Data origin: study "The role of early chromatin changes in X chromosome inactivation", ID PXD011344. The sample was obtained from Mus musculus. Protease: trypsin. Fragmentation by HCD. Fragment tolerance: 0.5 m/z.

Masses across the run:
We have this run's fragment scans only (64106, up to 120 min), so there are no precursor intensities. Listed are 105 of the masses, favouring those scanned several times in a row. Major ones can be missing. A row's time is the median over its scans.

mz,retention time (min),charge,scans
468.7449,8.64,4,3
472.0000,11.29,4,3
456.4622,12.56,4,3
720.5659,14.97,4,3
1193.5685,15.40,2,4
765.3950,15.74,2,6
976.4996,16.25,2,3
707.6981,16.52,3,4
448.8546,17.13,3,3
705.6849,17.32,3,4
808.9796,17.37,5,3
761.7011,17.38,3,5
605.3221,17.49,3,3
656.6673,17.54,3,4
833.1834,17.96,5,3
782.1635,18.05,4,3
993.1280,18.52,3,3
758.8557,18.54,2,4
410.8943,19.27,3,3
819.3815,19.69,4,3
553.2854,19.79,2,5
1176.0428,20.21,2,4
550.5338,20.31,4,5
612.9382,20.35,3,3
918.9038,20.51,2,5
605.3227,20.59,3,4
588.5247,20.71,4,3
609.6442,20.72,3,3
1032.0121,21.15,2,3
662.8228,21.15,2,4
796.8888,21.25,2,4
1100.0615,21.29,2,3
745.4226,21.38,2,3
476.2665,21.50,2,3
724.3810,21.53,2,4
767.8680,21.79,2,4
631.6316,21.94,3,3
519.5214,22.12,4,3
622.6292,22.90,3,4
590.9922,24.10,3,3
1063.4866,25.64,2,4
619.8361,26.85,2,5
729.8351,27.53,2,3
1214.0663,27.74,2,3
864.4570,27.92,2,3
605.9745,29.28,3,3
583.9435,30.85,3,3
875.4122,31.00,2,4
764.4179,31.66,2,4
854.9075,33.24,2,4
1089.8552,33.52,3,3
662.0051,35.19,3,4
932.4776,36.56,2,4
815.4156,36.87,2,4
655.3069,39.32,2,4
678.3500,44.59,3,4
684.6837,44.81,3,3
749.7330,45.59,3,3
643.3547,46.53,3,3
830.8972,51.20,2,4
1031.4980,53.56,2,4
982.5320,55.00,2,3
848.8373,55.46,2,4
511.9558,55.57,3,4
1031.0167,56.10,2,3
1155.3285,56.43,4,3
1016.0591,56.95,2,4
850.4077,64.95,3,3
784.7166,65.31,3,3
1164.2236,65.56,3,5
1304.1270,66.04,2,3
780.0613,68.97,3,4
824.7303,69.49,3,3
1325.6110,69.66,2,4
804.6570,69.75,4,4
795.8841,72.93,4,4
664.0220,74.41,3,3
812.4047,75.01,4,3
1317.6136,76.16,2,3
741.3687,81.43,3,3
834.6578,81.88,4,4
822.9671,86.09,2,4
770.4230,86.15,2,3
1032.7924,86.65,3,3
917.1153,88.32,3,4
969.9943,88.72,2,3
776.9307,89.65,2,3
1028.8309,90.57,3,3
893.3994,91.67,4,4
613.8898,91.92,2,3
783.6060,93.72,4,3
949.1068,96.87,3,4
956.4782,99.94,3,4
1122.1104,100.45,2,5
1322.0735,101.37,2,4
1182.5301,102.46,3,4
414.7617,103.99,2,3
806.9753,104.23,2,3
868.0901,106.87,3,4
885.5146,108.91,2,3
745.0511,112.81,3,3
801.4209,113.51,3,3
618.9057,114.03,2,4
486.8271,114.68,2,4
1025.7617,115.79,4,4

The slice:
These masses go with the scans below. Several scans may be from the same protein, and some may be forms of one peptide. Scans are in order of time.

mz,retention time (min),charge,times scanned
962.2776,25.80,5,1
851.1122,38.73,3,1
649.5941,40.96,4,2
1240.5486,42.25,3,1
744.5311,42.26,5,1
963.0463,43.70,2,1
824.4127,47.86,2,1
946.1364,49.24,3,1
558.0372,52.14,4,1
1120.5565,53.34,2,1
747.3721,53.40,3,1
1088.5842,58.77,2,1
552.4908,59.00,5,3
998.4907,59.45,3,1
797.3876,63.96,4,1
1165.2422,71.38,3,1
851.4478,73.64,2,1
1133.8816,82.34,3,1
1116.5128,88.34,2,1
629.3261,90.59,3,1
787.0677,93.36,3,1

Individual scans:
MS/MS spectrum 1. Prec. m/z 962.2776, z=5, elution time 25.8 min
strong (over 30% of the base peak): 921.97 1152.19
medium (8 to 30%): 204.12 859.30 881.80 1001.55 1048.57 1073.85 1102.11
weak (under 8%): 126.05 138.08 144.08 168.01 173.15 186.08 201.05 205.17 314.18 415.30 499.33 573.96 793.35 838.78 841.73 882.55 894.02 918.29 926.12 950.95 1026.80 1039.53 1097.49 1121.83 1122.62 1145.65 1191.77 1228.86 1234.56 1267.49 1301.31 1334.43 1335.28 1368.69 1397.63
Suggested sequence: unidentified

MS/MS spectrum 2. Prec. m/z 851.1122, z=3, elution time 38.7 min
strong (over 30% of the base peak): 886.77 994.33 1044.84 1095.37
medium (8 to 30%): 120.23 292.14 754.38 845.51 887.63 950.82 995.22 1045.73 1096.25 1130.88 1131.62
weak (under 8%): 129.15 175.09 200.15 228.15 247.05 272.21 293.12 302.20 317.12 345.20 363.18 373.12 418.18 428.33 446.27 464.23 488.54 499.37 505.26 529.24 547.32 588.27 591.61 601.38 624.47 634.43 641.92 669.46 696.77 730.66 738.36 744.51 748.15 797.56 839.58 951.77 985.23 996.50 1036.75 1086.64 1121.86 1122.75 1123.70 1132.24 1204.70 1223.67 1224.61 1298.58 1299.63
Suggested sequence: SGFATTSQPGPR[Dimethyl]LPFIQHSQNPR
Estimated probability: 80%
Runners-up: another sequence or form (20%)
Assigned peaks: [(175.09, "y1"), (272.21, "y2"), (601.38, "y5"), (738.36, "y6"), (1223.67, "y10"), (886.77, "y15²⁺"), (950.82, "y16²⁺"), (994.33, "y17²⁺"), (1044.84, "y18²⁺"), (1095.37, "y19²⁺"), (1130.88, "y20²⁺"), (754.38, "y20³⁺"), (292.14, "b3"), (363.18, "b4"), (464.23, "b5"), (345.20, "b4-H2O"), (547.32, "b6-H2O"), (1131.62, "b21-H2O²⁺"), (845.51, "precursor-H2O³⁺"), (120.23, "imm. F"), (1224.61, "y10 13C")]

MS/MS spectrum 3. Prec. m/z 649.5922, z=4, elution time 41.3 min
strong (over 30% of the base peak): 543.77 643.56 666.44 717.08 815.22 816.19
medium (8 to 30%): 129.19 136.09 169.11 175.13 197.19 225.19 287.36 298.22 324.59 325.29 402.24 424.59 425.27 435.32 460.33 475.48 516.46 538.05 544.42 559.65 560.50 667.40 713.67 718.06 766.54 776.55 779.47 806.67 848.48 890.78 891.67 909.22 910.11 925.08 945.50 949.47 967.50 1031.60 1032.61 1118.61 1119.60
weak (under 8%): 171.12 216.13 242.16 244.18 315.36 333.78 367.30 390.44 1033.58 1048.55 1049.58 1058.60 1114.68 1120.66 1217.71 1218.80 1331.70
Suggested sequence: HSPLSSGISTPVTNVSPMHLQHIR
Estimated probability: 99%
Runners-up: none
Assigned peaks: [(175.13, "y1"), (425.27, "y3"), (666.44, "y5"), (402.24, "y6²⁺"), (1031.60, "y8"), (516.46, "y8²⁺"), (1118.61, "y9"), (1217.71, "y10"), (1331.70, "y11"), (717.08, "y12²⁺"), (766.54, "y13²⁺"), (815.22, "y14²⁺"), (543.77, "y14³⁺"), (909.22, "y16²⁺"), (225.19, "b2"), (435.32, "b4"), (779.47, "b8"), (390.44, "b8²⁺"), (967.50, "b10"), (848.48, "b9-H2O"), (949.47, "b10-H2O"), (197.19, "a2"), (667.40, "y5 13C"), (1032.61, "y8 13C"), (1119.60, "y9 13C"), (1218.80, "y10 13C")]

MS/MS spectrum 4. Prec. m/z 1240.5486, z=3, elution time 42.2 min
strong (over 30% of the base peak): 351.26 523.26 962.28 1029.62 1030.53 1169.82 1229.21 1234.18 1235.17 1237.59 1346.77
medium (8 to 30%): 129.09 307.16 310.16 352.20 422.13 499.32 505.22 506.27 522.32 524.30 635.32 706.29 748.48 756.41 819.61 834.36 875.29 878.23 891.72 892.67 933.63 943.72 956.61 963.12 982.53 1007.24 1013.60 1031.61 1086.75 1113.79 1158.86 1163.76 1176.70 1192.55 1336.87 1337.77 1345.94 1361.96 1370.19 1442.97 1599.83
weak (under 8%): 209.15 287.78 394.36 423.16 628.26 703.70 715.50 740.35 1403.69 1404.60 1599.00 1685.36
Suggested sequence: VNHATPSAAYAHSADRDWYSDNEMPPEALSQGCK isolated at M+1
Estimated probability: 40%
Runners-up: VN[Deamidated]HATPSAAYAHSADRDWYSDNEMPPEALSQGCK (10%); VNHATPSAAYAHSADRDWYSDN[Deamidated]EMPPEALSQGCK (10%); another sequence or form (40%)
Assigned peaks (top candidate): [(307.16, "y3"), (522.32, "y5"), (635.32, "y6"), (706.29, "y7"), (1029.62, "y10"), (1403.69, "y13"), (1113.79, "y19²⁺"), (1599.00, "y29²⁺"), (351.26, "b3"), (422.13, "b4"), (523.26, "b5"), (1158.86, "b21²⁺"), (1345.94, "b24²⁺"), (1442.97, "b26²⁺"), (962.28, "b26³⁺"), (129.09, "y1-H2O"), (1336.87, "b24-H2O²⁺"), (394.36, "a4"), (1192.55, "a12"), (505.22, "y5-NH3 or b5-H2O"), (1234.18, "precursor-H2O³⁺"), (352.20, "b3 13C"), (423.16, "b4 13C"), (524.30, "b5 13C"), (1030.53, "y10 13C")]

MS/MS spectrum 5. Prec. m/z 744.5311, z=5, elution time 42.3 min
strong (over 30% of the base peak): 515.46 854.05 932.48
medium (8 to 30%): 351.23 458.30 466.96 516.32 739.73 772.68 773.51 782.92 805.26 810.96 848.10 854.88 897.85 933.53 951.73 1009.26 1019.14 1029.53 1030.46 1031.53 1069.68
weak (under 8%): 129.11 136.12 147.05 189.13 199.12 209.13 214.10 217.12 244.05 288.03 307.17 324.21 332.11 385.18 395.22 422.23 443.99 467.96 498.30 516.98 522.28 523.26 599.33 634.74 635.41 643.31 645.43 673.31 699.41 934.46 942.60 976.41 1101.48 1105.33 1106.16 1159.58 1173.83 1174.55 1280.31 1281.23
Suggested sequence: VNHATPSAAYAHSADRDWYSDNEMPPEALSQGCK
Estimated probability: 90%
Runners-up: none
Assigned peaks: [(147.05, "y1"), (307.17, "y3"), (522.28, "y5"), (635.41, "y6"), (932.48, "y9"), (466.96, "y9²⁺"), (1029.53, "y10"), (515.46, "y10²⁺"), (214.10, "b2"), (351.23, "b3"), (422.23, "b4"), (523.26, "b5"), (772.68, "b21³⁺"), (810.96, "b22³⁺"), (1280.31, "b23²⁺"), (854.05, "b23³⁺"), (129.11, "y1-H2O"), (136.12, "imm. Y"), (933.53, "y9 13C"), (1030.46, "y10 13C")]

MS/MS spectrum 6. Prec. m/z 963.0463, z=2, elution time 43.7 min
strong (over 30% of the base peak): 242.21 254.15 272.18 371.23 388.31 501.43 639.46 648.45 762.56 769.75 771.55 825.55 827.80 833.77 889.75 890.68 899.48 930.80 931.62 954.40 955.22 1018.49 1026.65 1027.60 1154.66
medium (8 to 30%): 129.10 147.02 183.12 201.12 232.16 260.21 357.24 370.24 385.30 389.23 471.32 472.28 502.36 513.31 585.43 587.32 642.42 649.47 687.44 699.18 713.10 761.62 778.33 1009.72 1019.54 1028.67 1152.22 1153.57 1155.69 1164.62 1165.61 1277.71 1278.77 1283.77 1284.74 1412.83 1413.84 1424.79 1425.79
Suggested sequence: LSALQEEKHQLFLQLK
Estimated probability: 99%
Runners-up: none
Assigned peaks: [(147.02, "y1"), (260.21, "y2"), (388.31, "y3"), (501.43, "y4"), (648.45, "y5"), (761.62, "y6"), (889.75, "y7"), (1026.65, "y8"), (1154.66, "y9"), (1283.77, "y10"), (1412.83, "y11"), (827.80, "y13²⁺"), (201.12, "b2"), (272.18, "b3"), (385.30, "b4"), (513.31, "b5"), (642.42, "b6"), (899.48, "b8"), (1164.62, "b10"), (1277.71, "b11"), (639.46, "b11²⁺"), (1424.79, "b12"), (713.10, "b12²⁺"), (769.75, "b13²⁺"), (833.77, "b14²⁺"), (129.10, "y1-H2O"), (242.21, "y2-H2O"), (370.24, "y3-H2O"), (371.23, "y3-NH3"), (1009.72, "y8-NH3"), (183.12, "b2-H2O"), (254.15, "b3-H2O"), (357.24, "a4"), (954.40, "precursor-H2O²⁺"), (502.36, "y4 13C"), (649.47, "y5 13C"), (1027.60, "y8 13C"), (1155.69, "y9 13C"), (1278.77, "b11 13C"), (1284.74, "y10 13C"), (1425.79, "b12 13C")]

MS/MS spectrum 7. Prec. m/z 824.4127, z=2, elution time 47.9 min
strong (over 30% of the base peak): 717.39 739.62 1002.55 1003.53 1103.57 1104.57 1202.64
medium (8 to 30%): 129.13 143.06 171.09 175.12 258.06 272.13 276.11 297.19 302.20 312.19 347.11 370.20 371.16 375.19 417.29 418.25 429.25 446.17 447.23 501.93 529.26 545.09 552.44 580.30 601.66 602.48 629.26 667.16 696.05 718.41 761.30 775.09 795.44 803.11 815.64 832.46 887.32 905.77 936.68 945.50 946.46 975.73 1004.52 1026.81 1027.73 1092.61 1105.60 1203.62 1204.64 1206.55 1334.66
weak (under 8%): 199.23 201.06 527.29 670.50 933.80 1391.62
Suggested sequence: VASGMVTGLDHYIER
Estimated probability: 99%
Runners-up: none
Assigned peaks: [(175.12, "y1"), (417.29, "y3"), (580.30, "y4"), (717.39, "y5"), (832.46, "y6"), (945.50, "y7"), (1002.55, "y8"), (501.93, "y8²⁺"), (1103.57, "y9"), (552.44, "y9²⁺"), (1202.64, "y10"), (696.05, "y12²⁺"), (739.62, "y13²⁺"), (775.09, "y14²⁺"), (171.09, "b2"), (258.06, "b3"), (446.17, "b5"), (297.19, "b4-H2O"), (527.29, "b6-H2O"), (143.06, "a2"), (418.25, "a5"), (815.64, "precursor-H2O²⁺"), (447.23, "b5 13C"), (718.41, "y5 13C"), (1003.53, "y8 13C"), (1104.57, "y9 13C"), (1203.62, "y10 13C")]

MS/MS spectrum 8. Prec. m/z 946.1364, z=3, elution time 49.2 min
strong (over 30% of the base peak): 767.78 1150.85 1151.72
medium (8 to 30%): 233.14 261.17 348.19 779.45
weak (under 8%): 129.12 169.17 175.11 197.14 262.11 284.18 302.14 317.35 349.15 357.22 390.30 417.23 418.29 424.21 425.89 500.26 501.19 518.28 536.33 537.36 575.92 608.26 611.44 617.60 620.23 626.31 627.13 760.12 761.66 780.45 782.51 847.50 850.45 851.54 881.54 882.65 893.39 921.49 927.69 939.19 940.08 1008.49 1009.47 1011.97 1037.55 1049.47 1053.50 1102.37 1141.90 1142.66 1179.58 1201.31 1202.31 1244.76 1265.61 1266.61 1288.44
Suggested sequence: unknown

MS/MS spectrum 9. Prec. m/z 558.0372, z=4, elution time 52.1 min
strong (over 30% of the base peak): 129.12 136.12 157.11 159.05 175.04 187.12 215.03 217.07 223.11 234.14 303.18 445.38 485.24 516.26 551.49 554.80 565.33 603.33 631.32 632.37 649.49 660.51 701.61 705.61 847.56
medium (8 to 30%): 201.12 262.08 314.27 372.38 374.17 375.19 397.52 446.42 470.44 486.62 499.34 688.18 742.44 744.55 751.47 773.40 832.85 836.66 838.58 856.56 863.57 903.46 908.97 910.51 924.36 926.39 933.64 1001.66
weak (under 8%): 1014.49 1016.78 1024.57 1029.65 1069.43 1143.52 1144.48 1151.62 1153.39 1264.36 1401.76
Suggested sequence: not identified

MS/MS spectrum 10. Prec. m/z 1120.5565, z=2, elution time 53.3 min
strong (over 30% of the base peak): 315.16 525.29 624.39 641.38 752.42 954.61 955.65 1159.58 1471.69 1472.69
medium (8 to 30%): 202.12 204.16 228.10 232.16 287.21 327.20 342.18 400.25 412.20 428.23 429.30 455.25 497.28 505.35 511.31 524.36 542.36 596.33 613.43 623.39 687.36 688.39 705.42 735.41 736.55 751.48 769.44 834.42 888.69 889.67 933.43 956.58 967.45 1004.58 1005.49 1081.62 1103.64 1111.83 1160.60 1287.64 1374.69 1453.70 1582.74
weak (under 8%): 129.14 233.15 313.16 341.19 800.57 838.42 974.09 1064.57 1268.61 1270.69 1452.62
Suggested sequence: SGGLLNVQPSQPEVEAETAEGK
Estimated probability: 99%
Runners-up: none
Assigned peaks: [(204.16, "y2"), (505.35, "y5"), (705.42, "y7"), (834.42, "y8"), (933.43, "y9"), (1159.58, "y11"), (1287.64, "y12"), (1374.69, "y13"), (1471.69, "y14"), (736.55, "y14²⁺"), (800.57, "y15²⁺"), (202.12, "b3"), (315.16, "b4"), (428.23, "b5"), (542.36, "b6"), (641.38, "b7"), (769.44, "b8"), (1081.62, "b11"), (129.14, "y1-H2O"), (687.36, "y7-H2O"), (1270.69, "y12-NH3"), (1453.70, "y14-H2O"), (1582.74, "y15-NH3"), (954.61, "y18-H2O²⁺"), (524.36, "b6-H2O"), (525.29, "b6-NH3"), (623.39, "b7-H2O"), (624.39, "b7-NH3"), (751.48, "b8-H2O"), (752.42, "b8-NH3"), (1064.57, "b11-NH3"), (287.21, "a4"), (400.25, "a5"), (613.43, "a7"), (838.42, "a9"), (1111.83, "precursor-H2O²⁺"), (1472.69, "y14 13C")]

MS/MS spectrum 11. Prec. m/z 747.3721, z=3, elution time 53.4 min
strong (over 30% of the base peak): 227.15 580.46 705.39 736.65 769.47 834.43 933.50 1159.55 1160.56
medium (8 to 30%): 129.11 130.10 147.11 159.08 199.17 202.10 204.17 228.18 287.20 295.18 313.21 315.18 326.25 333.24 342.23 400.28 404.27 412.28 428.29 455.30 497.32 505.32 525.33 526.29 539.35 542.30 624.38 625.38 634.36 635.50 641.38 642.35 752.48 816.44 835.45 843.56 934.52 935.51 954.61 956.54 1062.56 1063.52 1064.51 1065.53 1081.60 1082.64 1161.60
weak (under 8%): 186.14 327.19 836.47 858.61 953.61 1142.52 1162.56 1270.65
The same neutral mass as scan 10, in a different charge state and at about the same time. Recurring here: scan 10's b11, y2, y5, y7, y8, y9, y11 and y14²⁺.
Suggested sequence: SGGLLNVQPSQPEVEAETAEGK
Estimated probability: 99%
Runners-up: none
Assigned peaks: [(147.11, "y1"), (204.17, "y2"), (333.24, "y3"), (404.27, "y4"), (505.32, "y5"), (634.36, "y6"), (705.39, "y7"), (834.43, "y8"), (933.50, "y9"), (1062.56, "y10"), (1159.55, "y11"), (580.46, "y11²⁺"), (736.65, "y14²⁺"), (202.10, "b3"), (315.18, "b4"), (428.29, "b5"), (542.30, "b6"), (641.38, "b7"), (769.47, "b8"), (953.61, "b10"), (1081.60, "b11"), (129.11, "y1-H2O"), (186.14, "y2-H2O"), (816.44, "y8-H2O"), (1142.52, "y11-NH3"), (1270.65, "y12-NH3"), (635.50, "y12-H2O²⁺"), (525.33, "b6-NH3"), (624.38, "b7-NH3"), (752.48, "b8-NH3"), (287.20, "a4"), (400.28, "a5"), (954.61, "b19²⁺ or y18-H2O²⁺"), (642.35, "b7 13C"), (835.45, "y8 13C"), (934.52, "y9 13C"), (1063.52, "y10 13C"), (1160.56, "y11 13C")]

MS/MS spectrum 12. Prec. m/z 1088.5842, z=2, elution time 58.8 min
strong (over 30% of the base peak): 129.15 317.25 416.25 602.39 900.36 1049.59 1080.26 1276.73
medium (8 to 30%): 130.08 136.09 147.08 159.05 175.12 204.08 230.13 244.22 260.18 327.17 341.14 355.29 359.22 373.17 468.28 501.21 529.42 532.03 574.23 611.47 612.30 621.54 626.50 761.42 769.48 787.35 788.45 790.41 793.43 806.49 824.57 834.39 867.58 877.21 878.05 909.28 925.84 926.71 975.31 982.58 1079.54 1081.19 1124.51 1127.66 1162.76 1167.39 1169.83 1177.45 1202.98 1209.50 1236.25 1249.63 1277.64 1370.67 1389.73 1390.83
Suggested sequence: TKESGVGQINIQDNYLVGLK
Estimated probability: 99%
Runners-up: none
Assigned peaks: [(147.08, "y1"), (260.18, "y2"), (317.25, "y3"), (416.25, "y4"), (529.42, "y5"), (806.49, "y7"), (1049.59, "y9"), (1162.76, "y10"), (1276.73, "y11"), (1389.73, "y12"), (230.13, "b2"), (359.22, "b3"), (602.39, "b6"), (787.35, "b8"), (900.36, "b9"), (1127.66, "b11"), (1370.67, "b13"), (824.57, "b15²⁺"), (129.15, "y1-H2O"), (341.14, "b3-H2O"), (769.48, "b8-H2O"), (1079.54, "precursor-H2O²⁺"), (136.09, "imm. Y"), (1277.64, "y11 13C"), (1390.83, "y12 13C")]

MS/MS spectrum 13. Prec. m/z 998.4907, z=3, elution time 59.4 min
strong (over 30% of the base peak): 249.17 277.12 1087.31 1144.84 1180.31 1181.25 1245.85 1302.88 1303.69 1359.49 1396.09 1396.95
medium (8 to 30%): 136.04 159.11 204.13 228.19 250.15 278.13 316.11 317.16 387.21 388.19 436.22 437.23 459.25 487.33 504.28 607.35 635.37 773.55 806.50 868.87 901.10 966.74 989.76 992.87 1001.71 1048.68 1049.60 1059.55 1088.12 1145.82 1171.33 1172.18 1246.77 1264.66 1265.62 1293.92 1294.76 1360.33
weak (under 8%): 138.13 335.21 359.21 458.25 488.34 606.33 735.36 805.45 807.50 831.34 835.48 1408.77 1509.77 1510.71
Suggested sequence: YIINMADGNGNTALHYSVSHSNFQIVK
Estimated probability: 99%
Runners-up: none
Assigned peaks: [(359.21, "y3"), (487.33, "y4"), (835.48, "y7"), (1059.55, "y9"), (1408.77, "y12"), (773.55, "y13²⁺"), (1001.71, "y18²⁺"), (1087.31, "y20²⁺"), (1144.84, "y21²⁺"), (1180.31, "y22²⁺"), (1302.88, "y24²⁺"), (868.87, "y24³⁺"), (1359.49, "y25²⁺"), (277.12, "b2"), (504.28, "b4"), (635.37, "b5"), (1264.66, "b12"), (228.19, "y2-H2O"), (249.17, "a2"), (607.35, "a5"), (1245.85, "y23²⁺ or y11"), (136.04, "imm. Y")]

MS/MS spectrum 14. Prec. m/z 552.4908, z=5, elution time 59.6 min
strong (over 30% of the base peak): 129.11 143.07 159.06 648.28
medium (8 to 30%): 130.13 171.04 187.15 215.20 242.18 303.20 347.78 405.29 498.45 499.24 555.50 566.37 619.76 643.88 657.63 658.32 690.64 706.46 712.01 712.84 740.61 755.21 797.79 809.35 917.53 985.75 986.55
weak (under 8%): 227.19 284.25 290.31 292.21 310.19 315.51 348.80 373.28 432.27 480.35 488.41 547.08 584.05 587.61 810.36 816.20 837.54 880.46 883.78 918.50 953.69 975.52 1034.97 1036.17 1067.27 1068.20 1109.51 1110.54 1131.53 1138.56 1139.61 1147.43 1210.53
Suggested sequence: no peptide assigned

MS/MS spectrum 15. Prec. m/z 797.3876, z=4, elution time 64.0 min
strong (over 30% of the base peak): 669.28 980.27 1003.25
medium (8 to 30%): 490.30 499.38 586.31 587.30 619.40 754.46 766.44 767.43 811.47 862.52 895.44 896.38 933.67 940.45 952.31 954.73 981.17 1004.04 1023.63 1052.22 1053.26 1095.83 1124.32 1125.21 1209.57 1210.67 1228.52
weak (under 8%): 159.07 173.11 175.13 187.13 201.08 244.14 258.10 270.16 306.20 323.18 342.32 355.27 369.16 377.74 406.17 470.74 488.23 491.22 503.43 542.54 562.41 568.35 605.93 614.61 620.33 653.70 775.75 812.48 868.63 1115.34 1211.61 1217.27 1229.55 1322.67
Suggested sequence: SRSPGTPAGEGSGSPPKWQIGEQEFEALMR
Estimated probability: 99%
Runners-up: none
Assigned peaks: [(175.13, "y1"), (306.20, "y2"), (490.30, "y4"), (619.40, "y5"), (766.44, "y6"), (895.44, "y7"), (1209.57, "y10"), (1322.67, "y11"), (980.27, "y16²⁺"), (1052.22, "y18²⁺"), (1095.83, "y19²⁺"), (1124.32, "y20²⁺"), (1217.27, "y22²⁺"), (244.14, "b2"), (586.31, "b6"), (342.32, "b7²⁺"), (754.46, "b8"), (377.74, "b8²⁺"), (811.47, "b9"), (406.17, "b9²⁺"), (940.45, "b10"), (470.74, "b10²⁺"), (499.38, "b11²⁺"), (1228.52, "b14"), (568.35, "b6-H2O"), (1023.63, "y17²⁺ or y8"), (159.07, "imm. W"), (491.22, "y4 13C"), (587.30, "b6 13C"), (620.33, "y5 13C"), (767.43, "y6 13C"), (812.48, "b9 13C"), (896.38, "y7 13C"), (1210.67, "y10 13C"), (1229.55, "b14 13C")]

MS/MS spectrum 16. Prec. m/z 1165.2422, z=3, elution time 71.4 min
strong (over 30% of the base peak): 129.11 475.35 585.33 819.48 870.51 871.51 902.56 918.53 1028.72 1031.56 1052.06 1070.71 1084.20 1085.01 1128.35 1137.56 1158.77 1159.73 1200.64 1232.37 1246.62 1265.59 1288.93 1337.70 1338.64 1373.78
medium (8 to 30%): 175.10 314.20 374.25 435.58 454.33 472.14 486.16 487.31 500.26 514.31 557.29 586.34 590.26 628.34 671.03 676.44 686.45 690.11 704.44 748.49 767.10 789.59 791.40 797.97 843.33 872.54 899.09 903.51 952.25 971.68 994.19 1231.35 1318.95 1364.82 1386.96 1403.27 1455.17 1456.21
Suggested sequence: LEKDVYAVLQLEAEEKEMQQSEAQIDTAQR isolated at M+1
Estimated probability: 45%
Runners-up: LEKDVYAVLQLEAEEKEMQ[Deamidated]QSEAQIDTAQR (35%); another sequence or form (20%)
Assigned peaks (top candidate): [(175.10, "y1"), (374.25, "y3"), (475.35, "y4"), (590.26, "y5"), (902.56, "y8"), (1031.56, "y9"), (1246.62, "y11"), (1337.70, "y23²⁺"), (1455.17, "y25²⁺"), (1084.20, "y28³⁺"), (486.16, "b4"), (585.33, "b5"), (748.49, "b6"), (819.48, "b7"), (918.53, "b8"), (1159.73, "b10"), (686.45, "y6-NH3"), (1386.96, "b24-H2O²⁺"), (903.51, "y8 13C")]

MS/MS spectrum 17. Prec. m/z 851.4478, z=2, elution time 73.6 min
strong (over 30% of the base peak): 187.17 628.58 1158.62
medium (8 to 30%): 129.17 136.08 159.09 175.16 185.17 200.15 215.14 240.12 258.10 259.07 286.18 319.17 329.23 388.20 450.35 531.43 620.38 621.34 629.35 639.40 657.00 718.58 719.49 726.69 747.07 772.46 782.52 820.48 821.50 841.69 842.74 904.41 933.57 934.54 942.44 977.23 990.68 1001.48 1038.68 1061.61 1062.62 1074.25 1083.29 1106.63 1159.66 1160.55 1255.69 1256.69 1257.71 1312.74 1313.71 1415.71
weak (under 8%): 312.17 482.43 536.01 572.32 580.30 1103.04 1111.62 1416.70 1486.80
Suggested sequence: TIACGPPQLTVGLMGSR isolated at M+1
Estimated probability: 99%
Runners-up: none
Assigned peaks: [(175.16, "y1"), (319.17, "y3"), (450.35, "y4"), (620.38, "y6"), (719.49, "y7"), (820.48, "y8"), (933.57, "y9"), (1061.61, "y10"), (531.43, "y10²⁺"), (1158.62, "y11"), (580.30, "y11²⁺"), (1255.69, "y12"), (628.58, "y12²⁺"), (1312.74, "y13"), (657.00, "y13²⁺"), (1415.71, "y14"), (1486.80, "y15"), (215.14, "b2"), (286.18, "b3"), (187.17, "a2"), (258.10, "a3"), (621.34, "y6 13C"), (821.50, "y8 13C"), (934.54, "y9 13C"), (1159.66, "y11 13C"), (1313.71, "y13 13C"), (1416.70, "y14 13C")]

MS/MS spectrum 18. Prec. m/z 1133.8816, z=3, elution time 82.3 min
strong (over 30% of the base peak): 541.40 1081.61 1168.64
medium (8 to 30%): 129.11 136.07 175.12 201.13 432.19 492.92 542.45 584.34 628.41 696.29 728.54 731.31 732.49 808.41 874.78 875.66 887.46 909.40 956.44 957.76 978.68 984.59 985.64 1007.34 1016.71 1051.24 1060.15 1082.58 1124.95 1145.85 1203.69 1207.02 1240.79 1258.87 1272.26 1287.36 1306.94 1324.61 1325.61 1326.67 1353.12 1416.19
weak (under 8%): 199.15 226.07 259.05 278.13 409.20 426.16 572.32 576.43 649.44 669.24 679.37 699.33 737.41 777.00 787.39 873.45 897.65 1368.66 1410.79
Suggested sequence: YSDGGTDPALTRPEMPTLESLSPPGVPSDGISR
Estimated probability: 90%
Runners-up: none
Assigned peaks: [(175.12, "y1"), (432.19, "y4"), (731.31, "y7"), (887.46, "y9"), (984.59, "y10"), (492.92, "y10²⁺"), (1081.61, "y11"), (541.40, "y11²⁺"), (1168.64, "y12"), (1368.66, "y14"), (808.41, "y23³⁺"), (1353.12, "y26²⁺"), (696.29, "b7"), (1016.71, "b19²⁺"), (1060.15, "b20²⁺"), (136.07, "imm. Y"), (732.49, "y7 13C"), (985.64, "y10 13C"), (1082.58, "y11 13C")]

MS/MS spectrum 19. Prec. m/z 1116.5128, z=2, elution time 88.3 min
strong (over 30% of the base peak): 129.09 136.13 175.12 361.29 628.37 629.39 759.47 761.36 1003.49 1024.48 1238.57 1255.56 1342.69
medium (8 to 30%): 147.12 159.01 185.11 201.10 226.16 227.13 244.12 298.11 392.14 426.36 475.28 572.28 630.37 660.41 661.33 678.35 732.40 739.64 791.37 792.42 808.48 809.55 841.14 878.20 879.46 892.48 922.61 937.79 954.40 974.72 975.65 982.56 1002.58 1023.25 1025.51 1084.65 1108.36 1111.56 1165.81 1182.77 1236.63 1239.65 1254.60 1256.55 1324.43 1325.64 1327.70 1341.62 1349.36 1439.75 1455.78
Suggested sequence: not identified

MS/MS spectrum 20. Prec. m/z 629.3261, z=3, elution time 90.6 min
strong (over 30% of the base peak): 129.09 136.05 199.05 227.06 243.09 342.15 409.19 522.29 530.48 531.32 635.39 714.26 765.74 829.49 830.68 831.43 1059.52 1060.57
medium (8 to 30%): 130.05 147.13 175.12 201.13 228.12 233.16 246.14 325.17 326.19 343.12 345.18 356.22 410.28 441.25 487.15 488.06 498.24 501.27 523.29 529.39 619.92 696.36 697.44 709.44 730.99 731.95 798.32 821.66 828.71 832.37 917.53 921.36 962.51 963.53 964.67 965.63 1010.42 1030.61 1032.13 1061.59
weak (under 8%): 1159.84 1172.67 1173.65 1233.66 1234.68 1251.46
Suggested sequence: NQVVGSELPMNWWVVK
Estimated probability: 99%
Runners-up: none
Assigned peaks: [(147.13, "y1"), (246.14, "y2"), (345.18, "y3"), (531.32, "y4"), (831.43, "y6"), (962.51, "y7"), (1059.52, "y8"), (530.48, "y8²⁺"), (1172.67, "y9"), (243.09, "b2"), (342.15, "b3"), (441.25, "b4"), (498.24, "b5"), (714.26, "b7"), (129.09, "y1-H2O"), (325.17, "b3-NH3"), (696.36, "b7-H2O"), (832.37, "y6 13C"), (1060.57, "y8 13C")]

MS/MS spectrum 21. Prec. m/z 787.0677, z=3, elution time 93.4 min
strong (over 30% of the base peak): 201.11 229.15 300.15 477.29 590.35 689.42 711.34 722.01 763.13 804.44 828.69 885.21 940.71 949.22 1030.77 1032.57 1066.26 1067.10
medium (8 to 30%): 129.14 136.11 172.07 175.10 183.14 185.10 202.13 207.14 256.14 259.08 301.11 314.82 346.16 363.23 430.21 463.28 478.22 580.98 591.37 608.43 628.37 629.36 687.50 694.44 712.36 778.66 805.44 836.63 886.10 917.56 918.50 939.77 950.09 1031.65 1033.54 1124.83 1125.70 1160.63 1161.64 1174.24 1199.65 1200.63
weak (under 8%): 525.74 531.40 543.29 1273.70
Suggested sequence: DIAYQLMHNIKDIDVIMGGGR
Estimated probability: 99%
Runners-up: none
Assigned peaks: [(175.10, "y1"), (346.16, "y4"), (477.29, "y5"), (590.35, "y6"), (689.42, "y7"), (804.44, "y8"), (917.56, "y9"), (1032.57, "y10"), (1160.63, "y11"), (580.98, "y11²⁺"), (1273.70, "y12"), (694.44, "y13²⁺"), (763.13, "y14²⁺"), (828.69, "y15²⁺"), (885.21, "y16²⁺"), (949.22, "y17²⁺"), (1030.77, "y18²⁺"), (1066.26, "y19²⁺"), (711.34, "y19³⁺"), (229.15, "b2"), (300.15, "b3"), (463.28, "b4"), (1199.65, "b10"), (722.01, "b12²⁺"), (778.66, "b13²⁺"), (201.11, "a2"), (628.37, "y12-H2O²⁺ or b16³⁺"), (687.50, "y18³⁺ or b6-NH3"), (136.11, "imm. Y"), (478.22, "y5 13C"), (805.44, "y8 13C"), (918.50, "y9 13C"), (1033.54, "y10 13C"), (1161.64, "y11 13C"), (1200.63, "b10 13C")]

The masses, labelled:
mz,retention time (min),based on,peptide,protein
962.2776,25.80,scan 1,unassigned,-
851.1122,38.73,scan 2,SGFATTSQPGPR[Dimethyl]LPFIQHSQNPR (uncertain),"Gps2, if the peptide is right"
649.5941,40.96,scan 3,HSPLSSGISTPVTNVSPMHLQHIR,Kank1
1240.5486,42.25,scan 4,VNHATPSAAYAHSADRDWYSDNEMPPEALSQGCK isolated at M+1 (only a guess),"Alpl, if the peptide is right"
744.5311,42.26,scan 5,VNHATPSAAYAHSADRDWYSDNEMPPEALSQGCK,Alpl
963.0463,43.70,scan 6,LSALQEEKHQLFLQLK,Gps2
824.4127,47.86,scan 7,VASGMVTGLDHYIER,Kank1
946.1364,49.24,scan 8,unassigned,-
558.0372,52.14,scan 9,unassigned,-
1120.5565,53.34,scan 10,SGGLLNVQPSQPEVEAETAEGK,Kank1
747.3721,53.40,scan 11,SGGLLNVQPSQPEVEAETAEGK,Kank1
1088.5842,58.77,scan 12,TKESGVGQINIQDNYLVGLK,Kank1
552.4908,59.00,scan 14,unassigned,-
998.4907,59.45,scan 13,YIINMADGNGNTALHYSVSHSNFQIVK,Kank1
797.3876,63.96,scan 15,SRSPGTPAGEGSGSPPKWQIGEQEFEALMR,Add1
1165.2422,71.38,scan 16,LEKDVYAVLQLEAEEKEMQQSEAQIDTAQR isolated at M+1 (only a guess),"Ddx27, if the peptide is right"
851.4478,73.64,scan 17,TIACGPPQLTVGLMGSR isolated at M+1,Kank1
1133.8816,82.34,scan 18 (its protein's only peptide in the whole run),YSDGGTDPALTRPEMPTLESLSPPGVPSDGISR,Nuak1 (rests on one peptide)
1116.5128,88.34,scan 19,unassigned,-
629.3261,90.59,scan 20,NQVVGSELPMNWWVVK,Kank1
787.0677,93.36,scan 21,DIAYQLMHNIKDIDVIMGGGR,Alpl

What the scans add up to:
- Scans 3, 7, 10, 11, 12, 13, 17 and 20: 7 peptides of KN motif and ankyrin repeat domains 1 (Kank1, E9Q238). These scans cover residues 241-264, 562-577, 761-780, 783-799, 821-835, 920-941 and 1161-1187 of its 1360 residues.
- Scans 5 and 21: 2 peptides of Alkaline phosphatase, tissue-nonspecific isozyme (Alpl, P09242). These scans cover residues 169-223 of its 524 residues. Scan 4 may belong here too.